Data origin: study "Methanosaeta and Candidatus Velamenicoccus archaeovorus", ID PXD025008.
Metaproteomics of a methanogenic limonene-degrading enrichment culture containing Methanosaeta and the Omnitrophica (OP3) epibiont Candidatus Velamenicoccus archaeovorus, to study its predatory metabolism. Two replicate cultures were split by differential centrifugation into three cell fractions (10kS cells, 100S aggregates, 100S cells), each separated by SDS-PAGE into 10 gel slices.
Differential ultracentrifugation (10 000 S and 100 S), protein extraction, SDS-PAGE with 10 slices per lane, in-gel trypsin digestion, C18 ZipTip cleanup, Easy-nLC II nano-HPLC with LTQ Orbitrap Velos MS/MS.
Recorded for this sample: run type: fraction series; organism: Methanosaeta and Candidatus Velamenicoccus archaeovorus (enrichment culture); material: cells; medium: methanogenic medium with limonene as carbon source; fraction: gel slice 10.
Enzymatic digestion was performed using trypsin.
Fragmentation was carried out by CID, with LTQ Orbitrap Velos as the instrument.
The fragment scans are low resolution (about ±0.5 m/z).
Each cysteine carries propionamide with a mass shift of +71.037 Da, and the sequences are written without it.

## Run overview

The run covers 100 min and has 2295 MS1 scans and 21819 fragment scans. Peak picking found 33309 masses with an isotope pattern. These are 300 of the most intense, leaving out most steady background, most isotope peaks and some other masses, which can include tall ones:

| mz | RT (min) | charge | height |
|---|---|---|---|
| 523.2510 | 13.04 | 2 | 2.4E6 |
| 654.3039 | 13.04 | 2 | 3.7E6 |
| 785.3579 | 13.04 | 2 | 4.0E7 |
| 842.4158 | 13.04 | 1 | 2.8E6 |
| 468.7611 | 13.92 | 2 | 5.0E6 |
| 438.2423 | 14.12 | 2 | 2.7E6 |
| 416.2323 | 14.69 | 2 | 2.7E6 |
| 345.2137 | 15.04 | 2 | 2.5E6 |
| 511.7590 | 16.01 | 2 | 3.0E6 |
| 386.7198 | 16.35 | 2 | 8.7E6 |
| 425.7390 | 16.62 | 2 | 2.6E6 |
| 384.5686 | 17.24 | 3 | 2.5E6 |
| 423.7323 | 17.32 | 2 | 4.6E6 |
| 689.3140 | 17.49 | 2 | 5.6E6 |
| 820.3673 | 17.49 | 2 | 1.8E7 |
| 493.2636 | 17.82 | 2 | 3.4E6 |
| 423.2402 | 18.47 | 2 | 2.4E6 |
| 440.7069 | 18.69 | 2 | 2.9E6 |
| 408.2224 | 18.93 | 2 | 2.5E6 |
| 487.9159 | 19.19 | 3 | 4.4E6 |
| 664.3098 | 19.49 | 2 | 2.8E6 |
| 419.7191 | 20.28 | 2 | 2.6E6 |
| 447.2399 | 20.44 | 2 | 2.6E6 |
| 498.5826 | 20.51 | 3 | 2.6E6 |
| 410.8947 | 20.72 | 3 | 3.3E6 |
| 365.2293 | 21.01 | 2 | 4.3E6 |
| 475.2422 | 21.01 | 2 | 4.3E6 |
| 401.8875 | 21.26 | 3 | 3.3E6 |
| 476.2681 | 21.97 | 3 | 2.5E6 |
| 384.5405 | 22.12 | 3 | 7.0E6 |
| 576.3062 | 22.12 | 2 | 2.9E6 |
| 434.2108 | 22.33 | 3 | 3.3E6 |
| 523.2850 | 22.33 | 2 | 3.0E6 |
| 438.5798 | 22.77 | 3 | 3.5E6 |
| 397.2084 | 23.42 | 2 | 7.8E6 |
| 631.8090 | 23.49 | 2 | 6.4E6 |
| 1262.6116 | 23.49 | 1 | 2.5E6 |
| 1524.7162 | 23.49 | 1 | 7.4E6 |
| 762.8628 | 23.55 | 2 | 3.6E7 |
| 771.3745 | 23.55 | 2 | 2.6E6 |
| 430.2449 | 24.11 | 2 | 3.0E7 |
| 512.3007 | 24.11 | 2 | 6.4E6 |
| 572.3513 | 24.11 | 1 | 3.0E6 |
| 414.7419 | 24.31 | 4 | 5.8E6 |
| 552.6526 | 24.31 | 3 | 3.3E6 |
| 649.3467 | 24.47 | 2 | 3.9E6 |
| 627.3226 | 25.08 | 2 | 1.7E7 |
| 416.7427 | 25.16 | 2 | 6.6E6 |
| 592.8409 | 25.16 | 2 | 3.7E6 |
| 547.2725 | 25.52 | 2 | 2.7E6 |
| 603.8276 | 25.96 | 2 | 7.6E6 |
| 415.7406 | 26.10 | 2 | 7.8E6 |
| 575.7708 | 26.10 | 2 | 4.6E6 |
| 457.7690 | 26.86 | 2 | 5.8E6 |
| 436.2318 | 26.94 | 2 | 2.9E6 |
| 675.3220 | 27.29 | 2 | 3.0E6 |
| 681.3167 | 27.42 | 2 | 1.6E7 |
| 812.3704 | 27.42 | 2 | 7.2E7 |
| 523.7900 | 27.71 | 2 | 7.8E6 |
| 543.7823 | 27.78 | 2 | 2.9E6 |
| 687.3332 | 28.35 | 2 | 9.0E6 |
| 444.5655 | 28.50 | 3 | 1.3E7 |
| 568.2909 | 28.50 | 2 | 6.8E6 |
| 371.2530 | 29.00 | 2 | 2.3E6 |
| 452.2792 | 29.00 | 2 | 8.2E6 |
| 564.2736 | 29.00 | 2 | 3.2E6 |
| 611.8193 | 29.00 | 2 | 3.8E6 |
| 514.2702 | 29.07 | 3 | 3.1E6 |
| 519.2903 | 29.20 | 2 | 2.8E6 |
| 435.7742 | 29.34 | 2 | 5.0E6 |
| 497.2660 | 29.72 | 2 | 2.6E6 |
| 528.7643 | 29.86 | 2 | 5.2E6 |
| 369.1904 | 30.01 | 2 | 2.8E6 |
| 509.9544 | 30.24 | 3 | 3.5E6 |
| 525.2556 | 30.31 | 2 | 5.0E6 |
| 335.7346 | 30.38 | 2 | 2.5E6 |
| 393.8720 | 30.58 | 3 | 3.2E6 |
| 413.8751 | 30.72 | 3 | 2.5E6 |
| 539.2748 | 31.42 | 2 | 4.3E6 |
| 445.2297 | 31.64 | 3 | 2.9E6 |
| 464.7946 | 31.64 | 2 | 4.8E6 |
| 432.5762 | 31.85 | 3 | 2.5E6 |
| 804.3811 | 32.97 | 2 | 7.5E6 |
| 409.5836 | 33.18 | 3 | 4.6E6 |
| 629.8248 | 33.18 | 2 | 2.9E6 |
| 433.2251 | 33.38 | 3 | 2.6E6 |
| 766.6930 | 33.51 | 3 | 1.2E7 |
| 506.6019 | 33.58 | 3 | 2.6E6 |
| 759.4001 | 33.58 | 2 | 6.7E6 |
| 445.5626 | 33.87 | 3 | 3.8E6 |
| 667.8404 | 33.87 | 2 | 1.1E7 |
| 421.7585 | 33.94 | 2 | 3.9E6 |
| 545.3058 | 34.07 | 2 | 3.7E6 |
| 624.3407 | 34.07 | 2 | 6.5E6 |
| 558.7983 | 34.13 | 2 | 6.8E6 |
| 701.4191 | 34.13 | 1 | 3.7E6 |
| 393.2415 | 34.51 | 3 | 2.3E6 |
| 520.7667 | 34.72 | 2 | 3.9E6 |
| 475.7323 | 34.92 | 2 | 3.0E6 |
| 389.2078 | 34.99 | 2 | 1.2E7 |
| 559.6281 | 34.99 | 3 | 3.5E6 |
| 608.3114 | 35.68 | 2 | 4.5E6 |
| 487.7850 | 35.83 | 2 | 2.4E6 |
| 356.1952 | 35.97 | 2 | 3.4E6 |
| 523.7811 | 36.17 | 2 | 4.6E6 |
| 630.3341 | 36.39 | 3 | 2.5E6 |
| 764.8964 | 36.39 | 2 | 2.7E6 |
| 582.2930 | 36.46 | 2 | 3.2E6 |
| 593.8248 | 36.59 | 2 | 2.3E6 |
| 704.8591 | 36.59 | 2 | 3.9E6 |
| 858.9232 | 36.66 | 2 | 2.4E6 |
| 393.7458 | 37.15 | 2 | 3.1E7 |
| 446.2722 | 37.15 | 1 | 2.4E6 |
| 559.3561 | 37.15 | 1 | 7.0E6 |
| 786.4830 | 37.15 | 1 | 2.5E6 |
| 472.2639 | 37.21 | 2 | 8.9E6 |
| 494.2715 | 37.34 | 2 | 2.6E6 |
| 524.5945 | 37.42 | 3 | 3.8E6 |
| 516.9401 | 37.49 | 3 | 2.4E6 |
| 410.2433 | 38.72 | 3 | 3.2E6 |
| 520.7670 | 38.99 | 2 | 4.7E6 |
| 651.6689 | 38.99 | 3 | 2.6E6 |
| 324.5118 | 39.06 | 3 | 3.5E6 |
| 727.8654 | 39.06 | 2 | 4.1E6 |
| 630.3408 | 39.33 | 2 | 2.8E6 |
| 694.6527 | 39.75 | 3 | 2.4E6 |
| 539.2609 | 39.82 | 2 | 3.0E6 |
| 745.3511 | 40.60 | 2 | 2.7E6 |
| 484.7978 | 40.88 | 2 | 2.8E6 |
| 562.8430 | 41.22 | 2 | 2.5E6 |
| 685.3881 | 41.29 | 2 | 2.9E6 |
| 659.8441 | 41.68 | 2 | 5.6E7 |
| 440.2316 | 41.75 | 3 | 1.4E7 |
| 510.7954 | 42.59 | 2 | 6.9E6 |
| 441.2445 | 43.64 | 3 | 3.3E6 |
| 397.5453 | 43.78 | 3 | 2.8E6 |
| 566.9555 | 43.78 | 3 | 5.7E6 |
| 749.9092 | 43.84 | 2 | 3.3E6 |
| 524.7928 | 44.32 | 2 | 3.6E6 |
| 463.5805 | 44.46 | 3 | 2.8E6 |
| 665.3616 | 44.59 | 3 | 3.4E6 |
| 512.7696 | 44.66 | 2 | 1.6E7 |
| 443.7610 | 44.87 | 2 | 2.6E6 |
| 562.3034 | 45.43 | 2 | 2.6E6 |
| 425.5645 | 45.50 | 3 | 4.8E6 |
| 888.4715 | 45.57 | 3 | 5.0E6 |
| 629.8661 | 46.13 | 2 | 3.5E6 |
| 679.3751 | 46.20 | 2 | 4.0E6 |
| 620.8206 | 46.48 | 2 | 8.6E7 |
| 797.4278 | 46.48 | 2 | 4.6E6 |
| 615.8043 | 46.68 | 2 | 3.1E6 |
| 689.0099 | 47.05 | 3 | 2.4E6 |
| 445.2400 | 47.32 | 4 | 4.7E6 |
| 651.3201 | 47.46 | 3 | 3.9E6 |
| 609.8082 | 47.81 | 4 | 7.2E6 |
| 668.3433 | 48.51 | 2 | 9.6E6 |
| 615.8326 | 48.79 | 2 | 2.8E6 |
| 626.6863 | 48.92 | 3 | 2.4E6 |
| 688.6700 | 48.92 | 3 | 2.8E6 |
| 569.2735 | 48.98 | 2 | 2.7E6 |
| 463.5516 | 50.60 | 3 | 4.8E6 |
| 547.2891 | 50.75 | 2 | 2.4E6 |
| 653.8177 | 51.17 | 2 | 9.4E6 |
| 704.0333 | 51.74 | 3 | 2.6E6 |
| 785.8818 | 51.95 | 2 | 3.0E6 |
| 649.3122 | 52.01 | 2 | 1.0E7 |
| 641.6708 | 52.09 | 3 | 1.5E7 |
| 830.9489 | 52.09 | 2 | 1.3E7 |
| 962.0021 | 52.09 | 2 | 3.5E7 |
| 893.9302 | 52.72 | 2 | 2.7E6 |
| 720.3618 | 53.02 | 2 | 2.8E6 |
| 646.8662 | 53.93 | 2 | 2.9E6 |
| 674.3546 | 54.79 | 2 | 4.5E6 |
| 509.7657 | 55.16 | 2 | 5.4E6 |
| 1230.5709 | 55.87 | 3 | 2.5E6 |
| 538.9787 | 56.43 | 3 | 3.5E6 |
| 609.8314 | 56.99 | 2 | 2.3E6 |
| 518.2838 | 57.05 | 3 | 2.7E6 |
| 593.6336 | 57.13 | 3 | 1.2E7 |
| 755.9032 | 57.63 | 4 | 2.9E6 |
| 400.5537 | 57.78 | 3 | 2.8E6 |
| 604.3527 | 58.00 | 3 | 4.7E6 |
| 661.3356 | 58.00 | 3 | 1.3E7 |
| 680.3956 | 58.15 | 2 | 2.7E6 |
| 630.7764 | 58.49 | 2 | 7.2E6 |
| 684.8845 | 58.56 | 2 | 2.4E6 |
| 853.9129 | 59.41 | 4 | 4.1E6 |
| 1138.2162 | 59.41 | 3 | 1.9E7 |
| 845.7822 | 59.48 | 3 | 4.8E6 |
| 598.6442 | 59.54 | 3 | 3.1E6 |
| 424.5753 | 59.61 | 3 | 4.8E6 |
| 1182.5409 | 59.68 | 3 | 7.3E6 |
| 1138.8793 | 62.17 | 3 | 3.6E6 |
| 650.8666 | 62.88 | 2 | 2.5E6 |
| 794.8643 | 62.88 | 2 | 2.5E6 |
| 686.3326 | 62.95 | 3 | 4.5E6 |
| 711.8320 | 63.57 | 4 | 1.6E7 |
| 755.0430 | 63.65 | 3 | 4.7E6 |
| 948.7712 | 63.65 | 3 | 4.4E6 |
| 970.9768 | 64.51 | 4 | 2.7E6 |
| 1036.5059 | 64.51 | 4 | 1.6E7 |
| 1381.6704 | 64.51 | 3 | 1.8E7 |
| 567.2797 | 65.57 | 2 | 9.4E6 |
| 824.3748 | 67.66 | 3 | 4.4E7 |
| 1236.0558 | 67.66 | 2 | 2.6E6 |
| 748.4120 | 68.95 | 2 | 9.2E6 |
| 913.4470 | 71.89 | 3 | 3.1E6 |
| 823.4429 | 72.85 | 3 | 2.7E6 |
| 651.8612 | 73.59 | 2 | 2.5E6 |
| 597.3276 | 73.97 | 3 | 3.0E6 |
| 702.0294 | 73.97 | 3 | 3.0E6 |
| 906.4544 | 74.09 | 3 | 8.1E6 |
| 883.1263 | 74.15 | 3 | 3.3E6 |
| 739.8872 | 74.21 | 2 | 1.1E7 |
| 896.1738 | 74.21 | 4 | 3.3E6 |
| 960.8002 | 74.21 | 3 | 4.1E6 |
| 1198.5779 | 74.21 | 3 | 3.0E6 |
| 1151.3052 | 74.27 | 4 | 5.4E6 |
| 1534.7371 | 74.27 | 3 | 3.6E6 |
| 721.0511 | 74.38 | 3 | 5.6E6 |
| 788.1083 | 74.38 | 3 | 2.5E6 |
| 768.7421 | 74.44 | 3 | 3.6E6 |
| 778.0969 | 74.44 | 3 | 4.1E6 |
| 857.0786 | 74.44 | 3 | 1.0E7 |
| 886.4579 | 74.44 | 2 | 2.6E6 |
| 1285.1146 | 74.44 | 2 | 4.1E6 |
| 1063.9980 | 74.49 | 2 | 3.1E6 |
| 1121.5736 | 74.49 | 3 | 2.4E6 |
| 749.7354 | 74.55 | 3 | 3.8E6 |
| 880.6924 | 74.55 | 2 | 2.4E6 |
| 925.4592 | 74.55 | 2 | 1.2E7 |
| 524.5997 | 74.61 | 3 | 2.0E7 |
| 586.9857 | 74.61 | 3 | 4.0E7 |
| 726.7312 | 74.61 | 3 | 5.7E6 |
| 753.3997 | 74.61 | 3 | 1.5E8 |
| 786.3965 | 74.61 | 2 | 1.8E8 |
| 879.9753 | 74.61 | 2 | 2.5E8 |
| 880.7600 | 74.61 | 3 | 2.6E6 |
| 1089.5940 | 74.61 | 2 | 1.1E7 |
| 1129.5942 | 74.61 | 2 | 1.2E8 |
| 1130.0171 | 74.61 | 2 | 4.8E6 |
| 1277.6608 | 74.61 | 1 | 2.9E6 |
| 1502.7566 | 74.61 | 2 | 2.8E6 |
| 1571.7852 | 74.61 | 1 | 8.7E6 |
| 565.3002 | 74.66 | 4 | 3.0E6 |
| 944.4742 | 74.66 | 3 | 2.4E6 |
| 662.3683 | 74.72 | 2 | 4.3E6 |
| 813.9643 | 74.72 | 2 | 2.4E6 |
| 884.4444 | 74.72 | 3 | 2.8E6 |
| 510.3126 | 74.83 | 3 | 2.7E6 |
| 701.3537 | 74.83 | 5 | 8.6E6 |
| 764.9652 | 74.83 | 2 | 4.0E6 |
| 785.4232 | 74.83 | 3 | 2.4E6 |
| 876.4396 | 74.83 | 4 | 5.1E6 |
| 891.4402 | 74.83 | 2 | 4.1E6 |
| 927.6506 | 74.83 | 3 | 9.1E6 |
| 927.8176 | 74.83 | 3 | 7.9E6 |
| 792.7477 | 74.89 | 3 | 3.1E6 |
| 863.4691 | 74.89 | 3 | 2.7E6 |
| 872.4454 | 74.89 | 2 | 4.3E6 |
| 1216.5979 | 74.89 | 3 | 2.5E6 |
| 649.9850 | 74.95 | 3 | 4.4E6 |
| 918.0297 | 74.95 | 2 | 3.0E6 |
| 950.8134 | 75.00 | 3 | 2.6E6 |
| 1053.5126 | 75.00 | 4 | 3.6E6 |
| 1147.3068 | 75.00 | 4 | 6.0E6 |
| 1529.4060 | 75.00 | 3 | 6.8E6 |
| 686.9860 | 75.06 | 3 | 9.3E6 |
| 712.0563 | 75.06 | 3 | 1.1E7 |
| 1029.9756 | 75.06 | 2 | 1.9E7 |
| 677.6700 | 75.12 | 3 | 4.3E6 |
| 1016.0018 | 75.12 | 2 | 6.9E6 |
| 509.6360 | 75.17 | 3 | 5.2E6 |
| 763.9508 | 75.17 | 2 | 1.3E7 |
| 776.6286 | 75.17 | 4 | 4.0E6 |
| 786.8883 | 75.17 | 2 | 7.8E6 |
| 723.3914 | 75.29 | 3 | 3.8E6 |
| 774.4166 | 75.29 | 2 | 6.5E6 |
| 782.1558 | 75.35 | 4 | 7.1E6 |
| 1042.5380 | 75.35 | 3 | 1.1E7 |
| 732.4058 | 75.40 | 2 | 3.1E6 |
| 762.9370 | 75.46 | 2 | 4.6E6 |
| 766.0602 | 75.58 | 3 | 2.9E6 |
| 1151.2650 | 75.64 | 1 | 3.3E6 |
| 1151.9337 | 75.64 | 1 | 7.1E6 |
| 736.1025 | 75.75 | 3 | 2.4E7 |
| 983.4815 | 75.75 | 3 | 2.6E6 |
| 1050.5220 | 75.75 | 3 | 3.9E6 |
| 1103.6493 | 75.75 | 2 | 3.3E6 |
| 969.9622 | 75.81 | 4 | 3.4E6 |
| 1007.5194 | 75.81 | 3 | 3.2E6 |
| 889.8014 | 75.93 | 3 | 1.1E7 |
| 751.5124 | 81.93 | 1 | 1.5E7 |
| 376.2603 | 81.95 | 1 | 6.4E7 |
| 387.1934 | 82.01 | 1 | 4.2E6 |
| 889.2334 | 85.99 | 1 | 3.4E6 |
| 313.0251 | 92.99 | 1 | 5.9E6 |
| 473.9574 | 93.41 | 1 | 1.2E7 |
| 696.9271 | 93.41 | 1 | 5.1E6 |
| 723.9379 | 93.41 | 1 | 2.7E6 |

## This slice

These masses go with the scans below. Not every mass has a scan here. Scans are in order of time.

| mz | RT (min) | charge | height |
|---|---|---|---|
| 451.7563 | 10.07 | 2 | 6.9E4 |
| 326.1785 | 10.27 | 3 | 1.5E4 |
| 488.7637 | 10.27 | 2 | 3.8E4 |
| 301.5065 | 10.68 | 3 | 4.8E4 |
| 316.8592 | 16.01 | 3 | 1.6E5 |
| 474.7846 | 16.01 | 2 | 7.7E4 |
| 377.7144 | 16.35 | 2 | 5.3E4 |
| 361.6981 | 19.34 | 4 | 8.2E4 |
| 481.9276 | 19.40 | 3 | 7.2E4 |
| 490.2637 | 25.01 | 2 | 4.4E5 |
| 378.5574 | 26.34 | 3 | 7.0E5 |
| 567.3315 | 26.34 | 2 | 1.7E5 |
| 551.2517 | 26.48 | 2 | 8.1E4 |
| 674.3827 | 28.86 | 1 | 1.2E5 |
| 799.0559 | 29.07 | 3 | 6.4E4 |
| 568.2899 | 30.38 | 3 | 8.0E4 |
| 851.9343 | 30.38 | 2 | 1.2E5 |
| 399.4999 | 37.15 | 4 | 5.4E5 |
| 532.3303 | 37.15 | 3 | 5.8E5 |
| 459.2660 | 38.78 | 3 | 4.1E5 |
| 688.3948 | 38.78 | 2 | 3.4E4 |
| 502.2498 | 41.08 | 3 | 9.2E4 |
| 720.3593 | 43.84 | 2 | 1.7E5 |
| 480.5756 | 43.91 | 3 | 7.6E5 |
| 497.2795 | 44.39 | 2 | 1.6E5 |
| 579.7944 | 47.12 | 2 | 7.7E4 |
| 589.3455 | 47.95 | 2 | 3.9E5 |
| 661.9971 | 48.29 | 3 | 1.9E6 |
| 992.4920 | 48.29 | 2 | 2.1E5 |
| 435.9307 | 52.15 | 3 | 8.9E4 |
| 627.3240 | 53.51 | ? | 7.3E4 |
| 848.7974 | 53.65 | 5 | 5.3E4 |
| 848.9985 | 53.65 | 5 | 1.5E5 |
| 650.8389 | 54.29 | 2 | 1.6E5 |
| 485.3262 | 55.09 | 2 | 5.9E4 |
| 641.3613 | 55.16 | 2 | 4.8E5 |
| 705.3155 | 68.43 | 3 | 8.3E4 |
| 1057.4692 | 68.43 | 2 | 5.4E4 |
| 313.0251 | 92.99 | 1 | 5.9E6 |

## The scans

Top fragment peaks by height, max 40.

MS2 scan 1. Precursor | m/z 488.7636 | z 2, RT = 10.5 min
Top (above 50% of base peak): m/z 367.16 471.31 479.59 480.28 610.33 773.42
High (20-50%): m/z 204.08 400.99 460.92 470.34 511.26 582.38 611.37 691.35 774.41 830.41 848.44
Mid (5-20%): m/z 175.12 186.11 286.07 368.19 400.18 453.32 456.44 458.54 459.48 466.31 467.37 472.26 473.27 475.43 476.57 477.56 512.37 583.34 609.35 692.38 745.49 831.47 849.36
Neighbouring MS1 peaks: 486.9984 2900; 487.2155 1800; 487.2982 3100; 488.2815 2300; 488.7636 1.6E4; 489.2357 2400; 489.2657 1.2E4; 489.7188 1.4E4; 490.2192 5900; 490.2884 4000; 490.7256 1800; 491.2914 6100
Likeliest peptide: REPQVYGK
Certainty: 99%
Annotation:
- b5, 610.33
- b6, 773.42
- p-H2O(2+), 479.59
- y3, 367.16
- b7, 830.41
- b6 isotope, 774.41
- b4, 511.26
- b5 isotope, 611.37
- y2, 204.08
- y6, 691.35
- b2, 286.07
- b7 isotope, 831.47
- y4, 466.31
- y2-H2O, 186.11
- y3 isotope, 368.19
- y6 isotope, 692.38
- b4 isotope, 512.37

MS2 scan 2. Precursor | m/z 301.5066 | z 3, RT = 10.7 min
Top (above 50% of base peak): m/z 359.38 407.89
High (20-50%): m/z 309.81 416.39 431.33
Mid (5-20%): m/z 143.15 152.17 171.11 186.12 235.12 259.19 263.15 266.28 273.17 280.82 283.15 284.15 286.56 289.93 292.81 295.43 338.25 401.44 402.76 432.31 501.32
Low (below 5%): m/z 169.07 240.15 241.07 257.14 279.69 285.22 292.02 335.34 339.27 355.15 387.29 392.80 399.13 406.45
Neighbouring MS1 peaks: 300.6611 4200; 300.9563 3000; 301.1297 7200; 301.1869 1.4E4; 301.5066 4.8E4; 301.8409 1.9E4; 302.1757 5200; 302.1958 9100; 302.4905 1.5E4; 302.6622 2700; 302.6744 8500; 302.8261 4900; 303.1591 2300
Likeliest peptide: ANVSLDRK
Certainty: 98%
Annotation:
- y6(2+), 359.38
- y7(2+), 416.39
- y5(2+), 309.81
- y2(2+), 152.17
- b2, 186.12
- y4(2+), 266.28
- b2-NH3, 169.07

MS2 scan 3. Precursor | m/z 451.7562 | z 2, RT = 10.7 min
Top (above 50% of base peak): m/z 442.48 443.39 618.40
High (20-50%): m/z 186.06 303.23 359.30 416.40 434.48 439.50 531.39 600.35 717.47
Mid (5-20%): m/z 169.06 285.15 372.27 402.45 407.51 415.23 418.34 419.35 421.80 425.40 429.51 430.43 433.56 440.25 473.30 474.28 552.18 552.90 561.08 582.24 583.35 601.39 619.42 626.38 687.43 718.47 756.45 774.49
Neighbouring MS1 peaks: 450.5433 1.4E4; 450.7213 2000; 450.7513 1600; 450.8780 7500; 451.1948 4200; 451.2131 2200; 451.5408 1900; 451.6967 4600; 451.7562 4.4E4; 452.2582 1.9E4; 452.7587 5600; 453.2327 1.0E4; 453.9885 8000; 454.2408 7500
The same neutral mass as scan 2, in a different charge state and at about the same time. Shared peaks include that scan's b2, y6(2+) and y7(2+).
Likeliest peptide: ANVSLDRK
Certainty: 99%
Annotation:
- y5, 618.40
- p-H2O(2+), 442.48
- y2, 303.23
- y6(2+), 359.30
- b2, 186.06
- b6, 600.35
- y6, 717.47
- y4, 531.39
- y7(2+), 416.40
- y5 isotope, 619.42
- b3, 285.15
- y3, 418.34
- b7, 756.45
- y6 isotope, 718.47
- b4, 372.27
- b2-NH3, 169.06
- b6-NH3, 583.35
- b6-H2O, 582.24

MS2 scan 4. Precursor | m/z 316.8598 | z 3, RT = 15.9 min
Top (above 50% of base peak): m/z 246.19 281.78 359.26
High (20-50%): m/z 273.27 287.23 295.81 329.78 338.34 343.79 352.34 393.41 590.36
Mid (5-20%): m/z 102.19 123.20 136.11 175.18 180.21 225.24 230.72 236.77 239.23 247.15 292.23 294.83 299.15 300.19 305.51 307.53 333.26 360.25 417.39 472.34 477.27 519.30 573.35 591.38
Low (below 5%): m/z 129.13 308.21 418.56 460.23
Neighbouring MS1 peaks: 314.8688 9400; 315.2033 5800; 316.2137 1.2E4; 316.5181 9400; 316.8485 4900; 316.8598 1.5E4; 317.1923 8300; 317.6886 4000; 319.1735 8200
Likeliest peptide: YKGQLLAR
Certainty: 99%
Annotation:
- y2, 246.19
- y3, 359.26
- b5(2+), 295.81
- b6(2+), 352.34
- y7(2+), 393.41
- b5, 590.36
- y3(2+), 180.21
- b4, 477.27
- y3 isotope, 360.25
- y1, 175.18
- y4, 472.34
- y4(2+), 236.77
- b5-NH3, 573.35
- b5 isotope, 591.38
- b2, 292.23
- b4(2+), 239.23
- b4-NH3, 460.23

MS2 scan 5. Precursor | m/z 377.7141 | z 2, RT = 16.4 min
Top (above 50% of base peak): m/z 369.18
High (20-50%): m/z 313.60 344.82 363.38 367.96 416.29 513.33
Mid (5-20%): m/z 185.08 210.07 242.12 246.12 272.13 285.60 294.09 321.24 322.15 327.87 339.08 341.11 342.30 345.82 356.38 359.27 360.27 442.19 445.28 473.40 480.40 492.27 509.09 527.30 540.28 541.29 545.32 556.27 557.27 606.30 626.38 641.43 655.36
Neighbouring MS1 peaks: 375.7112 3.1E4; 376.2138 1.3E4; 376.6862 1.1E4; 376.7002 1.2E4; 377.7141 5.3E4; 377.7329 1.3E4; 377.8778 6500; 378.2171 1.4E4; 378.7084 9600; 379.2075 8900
Likeliest peptide: none found

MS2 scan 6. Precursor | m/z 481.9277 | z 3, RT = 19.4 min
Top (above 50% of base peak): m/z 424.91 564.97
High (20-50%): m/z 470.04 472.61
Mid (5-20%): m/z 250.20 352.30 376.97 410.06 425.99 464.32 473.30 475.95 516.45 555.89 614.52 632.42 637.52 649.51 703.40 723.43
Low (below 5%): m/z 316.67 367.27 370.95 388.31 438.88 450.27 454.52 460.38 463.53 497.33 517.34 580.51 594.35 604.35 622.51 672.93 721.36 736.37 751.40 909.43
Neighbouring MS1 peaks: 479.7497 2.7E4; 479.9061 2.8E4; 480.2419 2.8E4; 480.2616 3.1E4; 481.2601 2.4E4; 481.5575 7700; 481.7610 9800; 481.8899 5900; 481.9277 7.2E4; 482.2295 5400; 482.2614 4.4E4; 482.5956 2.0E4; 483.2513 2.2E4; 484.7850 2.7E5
Likeliest peptide: ESVPKAEADELKK
Certainty: 99%
Annotation:
- y10(2+), 564.97
- y6(2+), 352.30
- p-H2O(3+), 475.95
- y9(2+), 516.45
- y6, 703.40
- b7-H2O, 723.43
- b12(2+), 649.51
- y10-H2O(2+), 555.89
- b9(2+), 464.32
- y5, 632.42
- y5(2+), 316.67
- y3, 388.31
- b9-H2O, 909.43
- b6-H2O, 594.35

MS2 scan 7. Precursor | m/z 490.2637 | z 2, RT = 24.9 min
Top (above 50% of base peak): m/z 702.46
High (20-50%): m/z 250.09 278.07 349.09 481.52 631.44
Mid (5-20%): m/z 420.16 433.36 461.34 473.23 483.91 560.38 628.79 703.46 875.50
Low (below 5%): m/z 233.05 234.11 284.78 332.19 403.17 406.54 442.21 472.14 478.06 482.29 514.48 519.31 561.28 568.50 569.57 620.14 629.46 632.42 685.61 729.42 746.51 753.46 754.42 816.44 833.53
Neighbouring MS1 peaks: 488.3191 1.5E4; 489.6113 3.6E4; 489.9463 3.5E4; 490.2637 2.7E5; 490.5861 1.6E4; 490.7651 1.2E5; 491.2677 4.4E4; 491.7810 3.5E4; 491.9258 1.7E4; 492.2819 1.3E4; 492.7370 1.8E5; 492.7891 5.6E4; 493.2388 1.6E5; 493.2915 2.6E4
Likeliest peptide: NYAAVNLSK
Certainty: 99%
Annotation:
- y7, 702.46
- p-H2O(2+), 481.52
- y6, 631.44
- a2, 250.09
- b2, 278.07
- b3, 349.09
- y5, 560.38
- y7 isotope, 703.46
- b4, 420.16
- y8(2+), 433.36
- y4, 461.34
- b5, 519.31
- y6 isotope, 632.42
- b8, 833.53
- b3-NH3, 332.19
- y5 isotope, 561.28

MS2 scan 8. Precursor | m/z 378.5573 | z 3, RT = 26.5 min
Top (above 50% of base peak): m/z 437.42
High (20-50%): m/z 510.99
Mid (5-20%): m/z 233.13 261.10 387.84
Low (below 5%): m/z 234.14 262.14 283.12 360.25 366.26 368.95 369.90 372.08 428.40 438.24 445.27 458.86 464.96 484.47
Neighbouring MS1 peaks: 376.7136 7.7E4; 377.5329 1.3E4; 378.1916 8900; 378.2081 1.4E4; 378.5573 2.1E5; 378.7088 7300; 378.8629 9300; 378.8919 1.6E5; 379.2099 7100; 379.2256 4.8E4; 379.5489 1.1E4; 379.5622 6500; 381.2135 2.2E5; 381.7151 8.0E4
Likeliest peptide: IFVGKEEIAK
Certainty: 90%
Annotation:
- y8(2+), 437.42
- y9(2+), 510.99
- a2, 233.13
- b2, 261.10
- y7(2+), 387.84
- b8(2+), 458.86

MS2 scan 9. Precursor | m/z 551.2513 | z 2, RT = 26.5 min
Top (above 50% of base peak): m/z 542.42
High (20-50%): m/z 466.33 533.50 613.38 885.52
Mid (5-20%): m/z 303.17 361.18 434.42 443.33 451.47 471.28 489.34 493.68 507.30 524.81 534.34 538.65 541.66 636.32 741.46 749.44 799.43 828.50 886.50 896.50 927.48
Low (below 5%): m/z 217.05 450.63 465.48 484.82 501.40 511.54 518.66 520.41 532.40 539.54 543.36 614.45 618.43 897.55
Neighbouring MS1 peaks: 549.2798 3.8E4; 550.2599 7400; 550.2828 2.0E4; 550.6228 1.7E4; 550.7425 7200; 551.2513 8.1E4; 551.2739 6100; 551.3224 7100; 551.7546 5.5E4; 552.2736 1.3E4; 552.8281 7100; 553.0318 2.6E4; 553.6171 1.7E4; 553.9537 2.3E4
Likeliest peptide: DTGSQFYQR
Certainty: 99%
Annotation:
- p-H2O(2+), 542.42
- y7, 885.52
- y4, 613.38
- y3, 466.33
- y5, 741.46
- b6, 636.32
- y7(2+), 443.33
- b5, 489.34
- y7 isotope, 886.50
- b8, 927.48
- y7-H2O(2+), 434.42
- y2, 303.17
- y6, 828.50
- b5-H2O, 471.28
- b7, 799.43
- b4, 361.18
- b2, 217.05
- b6-H2O, 618.43
- y4 isotope, 614.45

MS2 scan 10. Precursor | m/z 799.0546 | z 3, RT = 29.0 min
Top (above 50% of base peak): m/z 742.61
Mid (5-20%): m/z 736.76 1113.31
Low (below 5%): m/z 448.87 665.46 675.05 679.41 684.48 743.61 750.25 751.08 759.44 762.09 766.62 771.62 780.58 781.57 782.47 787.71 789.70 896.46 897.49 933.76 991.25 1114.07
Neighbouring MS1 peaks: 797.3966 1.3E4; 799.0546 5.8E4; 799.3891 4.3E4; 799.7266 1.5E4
Likeliest peptide: SVEM(+15.99)AMVFRESAEGLVHISMR
Certainty: 30%
Could also be: SVEMAM(+15.99)VFRESAEGLVHISMR (20%); SVEMAMVFRESAEGLVHISM(+15.99)R (15%); something else (35%)
Annotation, taking the likeliest candidate:
- b13(2+) or y6, 742.61
- b14-H2O(2+), 762.09

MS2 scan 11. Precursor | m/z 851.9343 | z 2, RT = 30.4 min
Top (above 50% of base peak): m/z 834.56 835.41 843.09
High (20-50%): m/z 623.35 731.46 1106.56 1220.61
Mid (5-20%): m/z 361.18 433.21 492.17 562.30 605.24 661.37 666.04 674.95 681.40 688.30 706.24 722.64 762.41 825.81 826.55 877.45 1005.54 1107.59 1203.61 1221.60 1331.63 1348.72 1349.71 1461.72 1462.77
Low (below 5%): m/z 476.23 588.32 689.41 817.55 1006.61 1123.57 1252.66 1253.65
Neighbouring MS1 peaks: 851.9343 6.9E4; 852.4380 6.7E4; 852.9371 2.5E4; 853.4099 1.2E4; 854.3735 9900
Likeliest peptide: QIIQNTQDTVESQAK
Certainty: 99%
Annotation:
- p-H2O(2+), 843.09
- y11, 1220.61
- y10, 1106.56
- y13(2+), 731.46
- y8, 877.45
- y5, 562.30
- y12, 1348.72
- y13, 1461.72
- y9, 1005.54
- y7, 762.41
- y4, 433.21
- y12-H2O(2+), 666.04
- y11 isotope, 1221.60
- y12(2+), 674.95
- y6, 661.37
- y10 isotope, 1107.59
- b6-NH3, 681.40
- b7, 826.55
- y13 isotope, 1462.77
- y12-NH3, 1331.63
- y11-NH3, 1203.61
- y12 isotope, 1349.71
- y9 isotope, 1006.61
- b10-H2O, 1123.57
- b11-NH3, 1253.65
- b11-H2O, 1252.66

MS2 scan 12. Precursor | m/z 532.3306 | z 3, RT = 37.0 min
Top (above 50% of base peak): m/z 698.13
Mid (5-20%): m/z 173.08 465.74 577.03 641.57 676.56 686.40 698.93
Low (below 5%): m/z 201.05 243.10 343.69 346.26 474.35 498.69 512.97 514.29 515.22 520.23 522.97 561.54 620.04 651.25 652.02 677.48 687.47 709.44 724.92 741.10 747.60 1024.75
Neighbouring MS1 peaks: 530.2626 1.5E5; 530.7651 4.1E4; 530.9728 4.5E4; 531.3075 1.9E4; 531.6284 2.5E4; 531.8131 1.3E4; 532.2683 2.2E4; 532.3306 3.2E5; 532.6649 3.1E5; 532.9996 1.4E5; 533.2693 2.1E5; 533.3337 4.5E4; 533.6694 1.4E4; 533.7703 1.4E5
Likeliest peptide: TVLEKPIKPDTLLK
Certainty: 99%
Annotation:
- y12(2+), 698.13
- y12(3+), 465.74
- y11(2+), 641.57
- y10(2+), 577.03
- a2, 173.08
- y6, 686.40
- b2, 201.05
- y13(3+), 498.69
- b6-NH3, 651.25
- y6(2+), 343.69
- y9(2+), 512.97
- y6 isotope, 687.47

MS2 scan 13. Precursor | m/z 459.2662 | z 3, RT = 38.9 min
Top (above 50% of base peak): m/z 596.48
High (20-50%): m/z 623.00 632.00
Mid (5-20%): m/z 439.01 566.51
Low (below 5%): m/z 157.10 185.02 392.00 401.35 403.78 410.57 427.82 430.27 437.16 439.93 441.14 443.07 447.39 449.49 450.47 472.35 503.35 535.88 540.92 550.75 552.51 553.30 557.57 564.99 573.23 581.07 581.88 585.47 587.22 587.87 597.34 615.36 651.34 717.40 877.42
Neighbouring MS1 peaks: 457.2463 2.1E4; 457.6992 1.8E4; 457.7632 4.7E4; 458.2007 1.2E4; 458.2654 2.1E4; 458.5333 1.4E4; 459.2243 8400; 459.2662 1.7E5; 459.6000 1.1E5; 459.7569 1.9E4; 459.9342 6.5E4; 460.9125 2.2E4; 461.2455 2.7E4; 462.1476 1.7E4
Likeliest peptide: IASVKPVEEYLK
Certainty: 99%
Annotation:
- b6 or y10(2+), 596.48
- y11(2+), 632.00
- y11-H2O(2+), 623.00
- y7(2+), 439.01
- b2, 185.02
- y4, 552.51
- a2, 157.10
- y8(2+), 503.35
- y7-H2O(2+), 430.27

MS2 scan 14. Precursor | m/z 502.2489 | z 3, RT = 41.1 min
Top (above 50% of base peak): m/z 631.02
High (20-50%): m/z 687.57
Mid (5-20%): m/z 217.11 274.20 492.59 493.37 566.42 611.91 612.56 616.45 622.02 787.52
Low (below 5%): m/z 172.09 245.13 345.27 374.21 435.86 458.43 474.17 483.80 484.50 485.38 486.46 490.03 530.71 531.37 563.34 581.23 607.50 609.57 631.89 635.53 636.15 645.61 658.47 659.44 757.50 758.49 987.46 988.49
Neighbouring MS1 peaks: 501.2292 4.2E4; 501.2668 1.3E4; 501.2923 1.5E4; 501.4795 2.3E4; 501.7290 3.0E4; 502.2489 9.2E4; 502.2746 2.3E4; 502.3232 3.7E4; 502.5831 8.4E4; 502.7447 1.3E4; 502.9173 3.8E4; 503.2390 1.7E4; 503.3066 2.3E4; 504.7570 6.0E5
Likeliest peptide: MIEALEDADKDVR
Certainty: 99%
Annotation:
- y11(2+), 631.02
- y12(2+), 687.57
- y10(2+), 566.42
- a2, 217.11
- b11(2+), 616.45
- y2, 274.20
- b2, 245.13
- y9(2+), 530.71
- y8(2+), 474.17
- b9, 988.49
- b3, 374.21

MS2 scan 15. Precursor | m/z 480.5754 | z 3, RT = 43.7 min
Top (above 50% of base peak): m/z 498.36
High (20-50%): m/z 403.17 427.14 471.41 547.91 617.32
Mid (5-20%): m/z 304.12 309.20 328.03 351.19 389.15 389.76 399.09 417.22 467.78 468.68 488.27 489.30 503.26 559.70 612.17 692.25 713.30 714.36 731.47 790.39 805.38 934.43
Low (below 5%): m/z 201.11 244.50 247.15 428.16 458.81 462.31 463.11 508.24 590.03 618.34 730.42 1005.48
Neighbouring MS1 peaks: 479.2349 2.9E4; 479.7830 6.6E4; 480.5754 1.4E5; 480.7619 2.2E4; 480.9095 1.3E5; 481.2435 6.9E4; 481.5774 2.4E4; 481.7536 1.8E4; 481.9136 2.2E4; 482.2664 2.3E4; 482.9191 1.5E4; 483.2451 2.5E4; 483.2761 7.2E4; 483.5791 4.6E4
Likeliest peptide: ESEVGHAIEAIER
Certainty: 99%
Annotation:
- y9(2+), 498.36
- y5, 617.32
- b4-H2O, 427.14
- y10(2+), 547.91
- y4, 488.27
- b9-H2O(2+), 467.78
- y3, 417.22
- y3-H2O, 399.09
- b10-H2O(2+), 503.26
- b8-H2O, 805.38
- y6-NH3, 713.30
- y2, 304.12
- b9-H2O, 934.43
- y5(2+), 309.20
- b3-H2O, 328.03
- y11(2+), 612.17
- b7-H2O, 692.25
- y6-NH3 isotope, 714.36
- y5 isotope, 618.34
- y6, 730.42
- b4-H2O isotope, 428.16
- b10-H2O, 1005.48

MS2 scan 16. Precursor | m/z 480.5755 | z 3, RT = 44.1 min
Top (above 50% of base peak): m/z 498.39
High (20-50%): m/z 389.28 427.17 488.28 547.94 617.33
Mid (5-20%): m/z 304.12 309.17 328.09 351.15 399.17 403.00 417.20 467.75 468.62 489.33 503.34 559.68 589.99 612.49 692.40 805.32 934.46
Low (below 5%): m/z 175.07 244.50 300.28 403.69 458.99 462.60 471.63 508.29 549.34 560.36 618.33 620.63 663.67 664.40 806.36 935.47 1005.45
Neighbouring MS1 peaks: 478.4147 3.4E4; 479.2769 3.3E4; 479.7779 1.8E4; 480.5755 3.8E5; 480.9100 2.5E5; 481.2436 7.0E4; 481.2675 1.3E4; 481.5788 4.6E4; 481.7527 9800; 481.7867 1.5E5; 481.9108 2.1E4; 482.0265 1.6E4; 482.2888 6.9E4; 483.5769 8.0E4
Same precursor as scan 15 and at about the same time. Shared peaks include that scan's y2, y3, y4, y5, y5(2+), y9(2+), y10(2+) and y11(2+).
Likeliest peptide: ESEVGHAIEAIER
Certainty: 99%
Annotation:
- y9(2+), 498.39
- y5, 617.33
- b4-H2O, 427.17
- y10(2+), 547.94
- y4, 488.28
- b9-H2O(2+), 467.75
- y3, 417.20
- b10-H2O(2+), 503.34
- b8-H2O, 805.32
- y2, 304.12
- y3-H2O, 399.17
- b11-H2O(2+), 559.68
- y11(2+), 612.49
- y5(2+), 309.17
- b3-H2O, 328.09
- b9-H2O, 934.46
- b10-H2O, 1005.45
- y5 isotope, 618.33
- y1, 175.07
- b8-H2O isotope, 806.36
- b9-H2O isotope, 935.47

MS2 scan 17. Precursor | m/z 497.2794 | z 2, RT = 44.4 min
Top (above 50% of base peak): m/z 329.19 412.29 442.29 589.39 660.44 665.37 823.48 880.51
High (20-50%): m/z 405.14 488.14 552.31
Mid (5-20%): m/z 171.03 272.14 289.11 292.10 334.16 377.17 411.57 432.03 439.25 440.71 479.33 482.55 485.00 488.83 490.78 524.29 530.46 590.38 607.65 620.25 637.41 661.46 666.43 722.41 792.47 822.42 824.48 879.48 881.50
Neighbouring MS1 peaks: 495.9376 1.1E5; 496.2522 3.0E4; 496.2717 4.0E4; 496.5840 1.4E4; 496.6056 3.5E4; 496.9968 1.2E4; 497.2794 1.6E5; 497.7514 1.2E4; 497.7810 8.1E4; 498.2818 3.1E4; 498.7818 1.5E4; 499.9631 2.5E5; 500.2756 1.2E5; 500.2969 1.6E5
Likeliest peptide: IGYAFIGPR
Certainty: 99%
Annotation:
- y3, 329.19
- y5, 589.39
- b6, 665.37
- y6, 660.44
- y7(2+), 412.29
- y4, 442.29
- y7, 823.48
- y8, 880.51
- b5, 552.31
- p-H2O(2+), 488.14
- b4, 405.14
- b3, 334.16
- a6, 637.41
- y2, 272.14
- b7, 722.41
- a5, 524.29
- y5 isotope, 590.38
- b6 isotope, 666.43
- y8 isotope, 881.50
- y6 isotope, 661.46
- y7 isotope, 824.48
- b2, 171.03
- y8(2+), 440.71

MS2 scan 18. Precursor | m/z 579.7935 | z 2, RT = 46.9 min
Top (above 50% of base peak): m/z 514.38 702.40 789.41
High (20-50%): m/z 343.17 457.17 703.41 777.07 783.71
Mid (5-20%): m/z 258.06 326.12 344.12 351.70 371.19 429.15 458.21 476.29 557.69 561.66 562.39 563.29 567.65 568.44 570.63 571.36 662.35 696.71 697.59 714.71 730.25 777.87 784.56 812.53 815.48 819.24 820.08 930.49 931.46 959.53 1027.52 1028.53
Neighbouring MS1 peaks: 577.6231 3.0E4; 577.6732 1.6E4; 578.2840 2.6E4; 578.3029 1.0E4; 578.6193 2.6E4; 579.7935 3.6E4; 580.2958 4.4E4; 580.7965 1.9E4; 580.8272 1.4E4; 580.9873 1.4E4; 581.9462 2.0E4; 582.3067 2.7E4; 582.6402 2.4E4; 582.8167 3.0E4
Likeliest peptide: MPDLPEISTR
Certainty: 99%
Annotation:
- y6, 702.40
- y9(2+), 514.38
- b4, 457.17
- y6 isotope, 703.41
- p-H2O(2+), 570.63
- a4, 429.15
- y8, 930.49
- y9, 1027.52
- b3-H2O, 326.12
- b3, 344.12
- y7, 815.48
- y8 isotope, 931.46
- y6(2+), 351.70
- y9 isotope, 1028.53
- y2-H2O, 258.06
- y4, 476.29

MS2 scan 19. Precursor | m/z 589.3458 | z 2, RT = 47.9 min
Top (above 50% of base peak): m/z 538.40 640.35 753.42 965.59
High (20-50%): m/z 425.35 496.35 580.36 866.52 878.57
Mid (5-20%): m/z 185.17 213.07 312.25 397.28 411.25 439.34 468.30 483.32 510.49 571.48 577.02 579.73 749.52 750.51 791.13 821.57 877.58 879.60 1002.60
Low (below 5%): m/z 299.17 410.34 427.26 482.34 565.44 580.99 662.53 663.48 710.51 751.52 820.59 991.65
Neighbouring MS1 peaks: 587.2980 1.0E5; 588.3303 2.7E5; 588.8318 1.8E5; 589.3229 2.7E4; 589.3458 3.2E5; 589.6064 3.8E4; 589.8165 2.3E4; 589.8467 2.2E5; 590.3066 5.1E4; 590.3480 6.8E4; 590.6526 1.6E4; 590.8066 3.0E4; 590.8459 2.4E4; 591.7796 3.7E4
Likeliest peptide: LVVLIGDGTYK
Certainty: 99%
Annotation:
- y6, 640.35
- y9, 965.59
- y7, 753.42
- b5, 538.40
- y8, 866.52
- b4, 425.35
- p-H2O(2+), 580.36
- b3, 312.25
- y9(2+), 483.32
- b2, 213.07
- b8-NH3, 750.51
- b8-H2O, 749.52
- y4, 468.30
- a4, 397.28
- a5, 510.49
- a2, 185.17
- y3, 411.25
- b7, 710.51
- b8-NH3 isotope, 751.52
- y5-H2O, 565.44

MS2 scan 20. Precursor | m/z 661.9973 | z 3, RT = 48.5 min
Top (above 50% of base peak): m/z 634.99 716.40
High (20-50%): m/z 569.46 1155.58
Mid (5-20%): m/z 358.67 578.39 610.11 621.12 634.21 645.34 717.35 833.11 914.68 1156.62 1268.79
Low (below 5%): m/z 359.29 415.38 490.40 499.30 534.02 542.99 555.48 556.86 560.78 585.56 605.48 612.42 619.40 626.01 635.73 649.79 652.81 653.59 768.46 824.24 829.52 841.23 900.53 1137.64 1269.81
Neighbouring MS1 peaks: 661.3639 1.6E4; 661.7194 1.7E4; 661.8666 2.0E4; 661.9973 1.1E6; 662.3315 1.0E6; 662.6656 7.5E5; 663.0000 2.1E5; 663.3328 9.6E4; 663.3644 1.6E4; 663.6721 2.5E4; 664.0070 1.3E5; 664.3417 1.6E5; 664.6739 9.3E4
Likeliest peptide: GVYENVVHVSAIPEDAER
Certainty: 99%
Annotation:
- y6, 716.40
- b12(2+), 634.99
- b11-H2O(2+), 569.46
- b11, 1155.58
- b11(2+), 578.39
- y6(2+), 358.67
- y6 isotope, 717.35
- y16(2+), 914.68
- b12, 1268.79
- b11 isotope, 1156.62
- y16(3+), 610.11
- y15(2+), 833.11
- b6-NH3, 645.34
- b12 isotope, 1269.81
- y7, 829.52
- b12-H2O(2+), 626.01
- y14(2+), 768.46
- y7(2+), 415.38
- y5, 619.40
- b10(2+), 542.99
- y8, 900.53
- y11(2+), 612.42
- b10-H2O(2+), 534.02
- y4, 490.40

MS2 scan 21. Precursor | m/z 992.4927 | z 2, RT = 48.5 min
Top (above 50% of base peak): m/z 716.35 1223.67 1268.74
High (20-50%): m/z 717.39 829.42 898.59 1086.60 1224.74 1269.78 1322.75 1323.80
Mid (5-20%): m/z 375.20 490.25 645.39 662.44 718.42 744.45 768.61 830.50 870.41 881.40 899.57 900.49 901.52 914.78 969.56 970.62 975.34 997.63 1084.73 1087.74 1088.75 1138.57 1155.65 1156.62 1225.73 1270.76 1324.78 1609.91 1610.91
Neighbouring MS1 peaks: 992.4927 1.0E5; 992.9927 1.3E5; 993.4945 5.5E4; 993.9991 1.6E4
The same neutral mass as scan 20, in a different charge state and at about the same time. Recurring here: that scan's b11, b12, y4, y6, y7, y8, y14(2+) and y16(2+).
Likeliest peptide: GVYENVVHVSAIPEDAER
Certainty: 99%
Annotation:
- y6, 716.35
- b12, 1268.74
- y11, 1223.67
- b12 isotope, 1269.78
- y11 isotope, 1224.74
- b8, 898.59
- y12, 1322.75
- y10, 1086.60
- y6 isotope, 717.39
- y7, 829.42
- y12 isotope, 1323.80
- y8, 900.49
- y10 isotope, 1087.74
- b11, 1155.65
- b8 isotope, 899.57
- y3, 375.20
- y9-H2O or a9, 969.56
- b6-NH3, 645.39
- b15, 1609.91
- b10, 1084.73
- b7-NH3, 744.45
- y16(2+), 914.78
- y8 isotope, 901.52
- b15 isotope, 1610.91
- b9, 997.63
- b11 isotope, 1156.62
- y4, 490.25
- y14(2+), 768.61
- b6, 662.44
- a8, 870.41
- b8-NH3, 881.40
- y7 isotope, 830.50
- b11-NH3, 1138.57

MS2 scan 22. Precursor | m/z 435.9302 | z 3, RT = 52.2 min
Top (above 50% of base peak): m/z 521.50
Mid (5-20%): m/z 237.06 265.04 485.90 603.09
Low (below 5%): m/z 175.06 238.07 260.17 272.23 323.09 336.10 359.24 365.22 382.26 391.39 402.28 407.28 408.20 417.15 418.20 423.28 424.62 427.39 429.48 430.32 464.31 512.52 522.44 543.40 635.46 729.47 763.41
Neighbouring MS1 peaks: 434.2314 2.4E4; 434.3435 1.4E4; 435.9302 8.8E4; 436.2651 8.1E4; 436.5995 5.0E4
Likeliest peptide: TYALKDAIAVLK
Certainty: 99%
Annotation:
- y10(2+), 521.50
- a2, 237.06
- y11(2+), 603.09
- b2, 265.04
- y9(2+), 485.90
- y4, 430.32
- b7, 763.41
- y7, 729.47

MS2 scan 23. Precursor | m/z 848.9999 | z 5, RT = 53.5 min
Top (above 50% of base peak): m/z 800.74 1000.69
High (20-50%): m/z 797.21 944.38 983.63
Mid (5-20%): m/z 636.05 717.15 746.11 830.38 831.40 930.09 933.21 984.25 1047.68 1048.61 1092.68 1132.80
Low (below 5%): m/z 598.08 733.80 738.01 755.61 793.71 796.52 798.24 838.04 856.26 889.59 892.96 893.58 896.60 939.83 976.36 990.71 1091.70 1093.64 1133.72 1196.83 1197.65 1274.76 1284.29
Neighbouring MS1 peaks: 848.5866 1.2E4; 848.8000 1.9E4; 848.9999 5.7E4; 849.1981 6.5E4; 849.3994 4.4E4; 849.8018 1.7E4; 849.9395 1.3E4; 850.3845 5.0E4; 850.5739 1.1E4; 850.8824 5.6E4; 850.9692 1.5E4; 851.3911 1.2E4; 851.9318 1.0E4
Likeliest peptide: ELPQGFPHDASLPDGICQGINDSGETGYGGPCPPPGKPHR via the M+1 peak
Certainty: 85%
Could also be: something else (15%)
Annotation:
- y28(3+), 983.63
- y20(2+), 1047.68
- y22(2+), 1132.80
- b10, 1092.68
- b10 isotope, 1093.64

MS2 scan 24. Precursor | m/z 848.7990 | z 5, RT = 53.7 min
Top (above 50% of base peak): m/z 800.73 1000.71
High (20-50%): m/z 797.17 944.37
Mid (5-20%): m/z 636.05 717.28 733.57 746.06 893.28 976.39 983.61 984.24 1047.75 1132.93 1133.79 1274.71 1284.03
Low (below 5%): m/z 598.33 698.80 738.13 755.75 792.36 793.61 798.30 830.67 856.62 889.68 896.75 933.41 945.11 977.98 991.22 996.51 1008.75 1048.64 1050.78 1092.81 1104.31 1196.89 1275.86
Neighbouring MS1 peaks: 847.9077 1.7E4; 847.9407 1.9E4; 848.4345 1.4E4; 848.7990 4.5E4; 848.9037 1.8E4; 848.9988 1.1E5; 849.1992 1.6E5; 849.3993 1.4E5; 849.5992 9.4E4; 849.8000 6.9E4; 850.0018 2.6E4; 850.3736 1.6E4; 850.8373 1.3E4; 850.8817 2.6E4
Likeliest peptide: ELPQGFPHDASLPDGICQGINDSGETGYGGPCPPPGKPHR
Certainty: 90%
Annotation:
- y28(3+), 983.61
- y20(2+), 1047.75
- y22(2+), 1132.93
- y14(2+), 746.06
- y21(2+), 1104.31

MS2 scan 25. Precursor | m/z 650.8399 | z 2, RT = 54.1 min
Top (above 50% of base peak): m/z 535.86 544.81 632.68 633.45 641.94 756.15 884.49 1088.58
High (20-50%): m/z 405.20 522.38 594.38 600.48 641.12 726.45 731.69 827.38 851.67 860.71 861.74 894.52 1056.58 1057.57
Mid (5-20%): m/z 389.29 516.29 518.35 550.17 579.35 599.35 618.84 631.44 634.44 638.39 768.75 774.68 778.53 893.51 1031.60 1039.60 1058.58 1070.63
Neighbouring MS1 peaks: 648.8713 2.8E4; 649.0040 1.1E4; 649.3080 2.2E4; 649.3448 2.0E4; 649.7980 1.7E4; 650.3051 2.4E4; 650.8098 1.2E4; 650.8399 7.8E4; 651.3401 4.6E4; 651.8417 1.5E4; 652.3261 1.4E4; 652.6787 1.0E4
Likeliest peptide: unknown

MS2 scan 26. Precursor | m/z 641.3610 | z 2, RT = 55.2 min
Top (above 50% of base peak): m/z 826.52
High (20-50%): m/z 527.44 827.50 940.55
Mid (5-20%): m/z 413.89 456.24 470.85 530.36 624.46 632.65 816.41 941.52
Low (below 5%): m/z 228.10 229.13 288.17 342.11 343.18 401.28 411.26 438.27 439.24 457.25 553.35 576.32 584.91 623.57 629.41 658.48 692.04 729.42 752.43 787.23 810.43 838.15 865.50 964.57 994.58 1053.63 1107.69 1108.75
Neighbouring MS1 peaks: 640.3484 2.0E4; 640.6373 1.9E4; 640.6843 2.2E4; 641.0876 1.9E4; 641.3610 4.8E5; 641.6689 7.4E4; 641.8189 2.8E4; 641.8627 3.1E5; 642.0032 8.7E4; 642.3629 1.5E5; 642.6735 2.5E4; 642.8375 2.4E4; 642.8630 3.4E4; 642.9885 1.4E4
Likeliest peptide: LDINPAQEILR
Certainty: 99%
Annotation:
- y7, 826.52
- y8, 940.55
- y7 isotope, 827.50
- y9(2+), 527.44
- b4, 456.24
- p-H2O(2+), 632.65
- y8 isotope, 941.52
- y7(2+), 413.89
- y8(2+), 470.85
- y4, 530.36
- b6, 624.46
- y6, 729.42
- y5, 658.48
- y9, 1053.63
- b7, 752.43
- y3, 401.28
- y2, 288.17
- b3, 342.11
- b10, 1107.69
- b9, 994.58
- y10(2+), 584.91
- b4-H2O, 438.27
- b2, 229.13
- b10 isotope, 1108.75
- b5, 553.35
- b4 isotope, 457.25

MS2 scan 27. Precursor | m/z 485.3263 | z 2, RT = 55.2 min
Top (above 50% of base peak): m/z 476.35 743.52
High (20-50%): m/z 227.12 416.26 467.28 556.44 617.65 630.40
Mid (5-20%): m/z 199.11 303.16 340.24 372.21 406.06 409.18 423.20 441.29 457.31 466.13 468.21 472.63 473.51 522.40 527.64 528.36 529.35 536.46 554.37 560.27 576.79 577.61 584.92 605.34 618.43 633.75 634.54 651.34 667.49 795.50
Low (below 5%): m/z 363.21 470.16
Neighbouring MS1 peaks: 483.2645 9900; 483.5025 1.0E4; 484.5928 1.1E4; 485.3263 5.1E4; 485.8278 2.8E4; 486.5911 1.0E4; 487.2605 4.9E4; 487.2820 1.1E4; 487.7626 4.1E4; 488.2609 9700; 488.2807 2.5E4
Likeliest peptide: LLLTLIQR
Certainty: 99%
Annotation:
- y6, 743.52
- p-H2O(2+), 476.35
- y5, 630.40
- b2, 227.12
- y3, 416.26
- y4, 529.35
- a2, 199.11
- y6(2+), 372.21
- b5, 554.37
- b3, 340.24
- b4, 441.29
- b5-H2O, 536.46
- y2, 303.16
- b6, 667.49
- b7, 795.50
- b4-H2O, 423.20

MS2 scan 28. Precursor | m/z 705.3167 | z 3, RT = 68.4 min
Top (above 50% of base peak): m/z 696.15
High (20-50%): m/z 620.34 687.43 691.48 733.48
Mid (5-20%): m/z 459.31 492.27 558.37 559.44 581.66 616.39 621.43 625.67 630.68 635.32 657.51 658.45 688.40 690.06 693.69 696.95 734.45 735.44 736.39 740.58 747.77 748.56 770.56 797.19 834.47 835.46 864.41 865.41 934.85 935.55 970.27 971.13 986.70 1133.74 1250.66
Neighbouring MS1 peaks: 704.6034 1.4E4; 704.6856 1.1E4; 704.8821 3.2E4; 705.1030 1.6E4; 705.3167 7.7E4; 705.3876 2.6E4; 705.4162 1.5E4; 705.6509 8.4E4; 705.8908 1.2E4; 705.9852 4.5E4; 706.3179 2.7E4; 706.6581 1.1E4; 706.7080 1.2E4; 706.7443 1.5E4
Likeliest peptide: MNFELTEEQQMIQDMAR
Certainty: 99%
Annotation:
- y5, 620.34
- y6, 733.48
- b11(2+), 691.48
- y12(2+), 740.58
- y7, 864.41
- y11(2+), 690.06
- y10(2+) or b10(2+), 625.67
- b5, 635.32
- y4, 492.27
- b12(2+), 747.77
- b6, 736.39
- b15(2+) or y15(2+), 934.85
- y13(2+), 797.19
- y5 isotope, 621.43
- y6 isotope, 734.45
- y10-H2O(2+), 616.39
- b10, 1250.66

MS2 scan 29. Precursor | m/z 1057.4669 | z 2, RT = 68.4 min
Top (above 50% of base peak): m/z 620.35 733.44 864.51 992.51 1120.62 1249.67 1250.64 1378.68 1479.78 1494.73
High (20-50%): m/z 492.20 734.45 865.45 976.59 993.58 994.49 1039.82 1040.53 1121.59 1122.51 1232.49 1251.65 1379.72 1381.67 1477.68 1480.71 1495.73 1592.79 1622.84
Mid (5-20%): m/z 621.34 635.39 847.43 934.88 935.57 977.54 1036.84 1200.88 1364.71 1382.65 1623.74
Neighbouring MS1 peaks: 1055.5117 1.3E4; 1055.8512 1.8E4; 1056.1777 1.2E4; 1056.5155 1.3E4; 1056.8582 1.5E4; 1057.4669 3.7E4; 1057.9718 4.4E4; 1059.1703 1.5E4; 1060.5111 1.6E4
The same neutral mass as scan 28, in a different charge state and at about the same time. Recurring here: that scan's b5, y4, y5, y6 and y7.
Likeliest peptide: MNFELTEEQQMIQDMAR
Certainty: 99%
Annotation:
- y5, 620.35
- y7, 864.51
- y10, 1249.67
- y12, 1479.78
- y6, 733.44
- y8, 992.51
- y9, 1120.62
- y11, 1378.68
- b12, 1494.73
- y12 isotope, 1480.71
- b11, 1381.67
- b12 isotope, 1495.73
- y11 isotope, 1379.72
- y4, 492.20
- y9 isotope, 1121.59
- y6 isotope, 734.45
- y8 isotope, 993.58
- b13, 1622.84
- y13, 1592.79
- b8-H2O, 976.59
- b12-NH3, 1477.68
- y5 isotope, 621.34
- b11-NH3, 1364.71
- b13 isotope, 1623.74
- b8-H2O isotope, 977.54
- b11 isotope, 1382.65
- b5, 635.39
- y15(2+), 934.88
- b7-H2O or y7-NH3, 847.43

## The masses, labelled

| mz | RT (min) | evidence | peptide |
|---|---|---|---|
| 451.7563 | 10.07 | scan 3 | ANVSLDRK |
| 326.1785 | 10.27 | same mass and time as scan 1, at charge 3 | REPQVYGK |
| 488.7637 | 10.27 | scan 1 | REPQVYGK |
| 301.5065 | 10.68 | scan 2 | ANVSLDRK |
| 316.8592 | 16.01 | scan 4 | YKGQLLAR |
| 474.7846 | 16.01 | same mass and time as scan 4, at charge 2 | YKGQLLAR |
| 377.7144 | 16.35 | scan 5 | no label |
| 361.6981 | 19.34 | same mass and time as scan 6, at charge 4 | ESVPKAEADELKK |
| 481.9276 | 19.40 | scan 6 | ESVPKAEADELKK |
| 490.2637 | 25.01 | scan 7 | NYAAVNLSK |
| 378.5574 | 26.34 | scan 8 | IFVGKEEIAK |
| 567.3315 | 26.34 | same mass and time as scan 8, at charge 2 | IFVGKEEIAK |
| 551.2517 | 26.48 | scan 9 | DTGSQFYQR |
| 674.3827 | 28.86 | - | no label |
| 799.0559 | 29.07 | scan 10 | SVEM(+15.99)AMVFRESAEGLVHISMR (only a guess) |
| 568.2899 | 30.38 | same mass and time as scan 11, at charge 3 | QIIQNTQDTVESQAK |
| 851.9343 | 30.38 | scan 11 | QIIQNTQDTVESQAK |
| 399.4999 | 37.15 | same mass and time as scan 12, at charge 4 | TVLEKPIKPDTLLK |
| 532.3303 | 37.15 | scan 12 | TVLEKPIKPDTLLK |
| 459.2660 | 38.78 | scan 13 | IASVKPVEEYLK |
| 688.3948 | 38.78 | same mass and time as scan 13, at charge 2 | IASVKPVEEYLK |
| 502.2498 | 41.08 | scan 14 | MIEALEDADKDVR |
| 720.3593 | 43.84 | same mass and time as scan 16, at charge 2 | ESEVGHAIEAIER |
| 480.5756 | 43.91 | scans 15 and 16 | ESEVGHAIEAIER |
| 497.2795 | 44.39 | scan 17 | IGYAFIGPR |
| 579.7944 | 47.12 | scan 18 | MPDLPEISTR |
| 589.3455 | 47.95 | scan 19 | LVVLIGDGTYK |
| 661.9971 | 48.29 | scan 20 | GVYENVVHVSAIPEDAER |
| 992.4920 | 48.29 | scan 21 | GVYENVVHVSAIPEDAER |
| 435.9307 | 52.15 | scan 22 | TYALKDAIAVLK |
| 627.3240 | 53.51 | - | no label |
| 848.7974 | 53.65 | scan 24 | ELPQGFPHDASLPDGICQGINDSGETGYGGPCPPPGKPHR |
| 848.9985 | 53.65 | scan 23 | ELPQGFPHDASLPDGICQGINDSGETGYGGPCPPPGKPHR via the M+1 peak |
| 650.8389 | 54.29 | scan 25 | no label |
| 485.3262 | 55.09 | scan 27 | LLLTLIQR |
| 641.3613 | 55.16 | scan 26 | LDINPAQEILR |
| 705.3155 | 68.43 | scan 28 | MNFELTEEQQMIQDMAR |
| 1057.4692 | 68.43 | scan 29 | MNFELTEEQQMIQDMAR |
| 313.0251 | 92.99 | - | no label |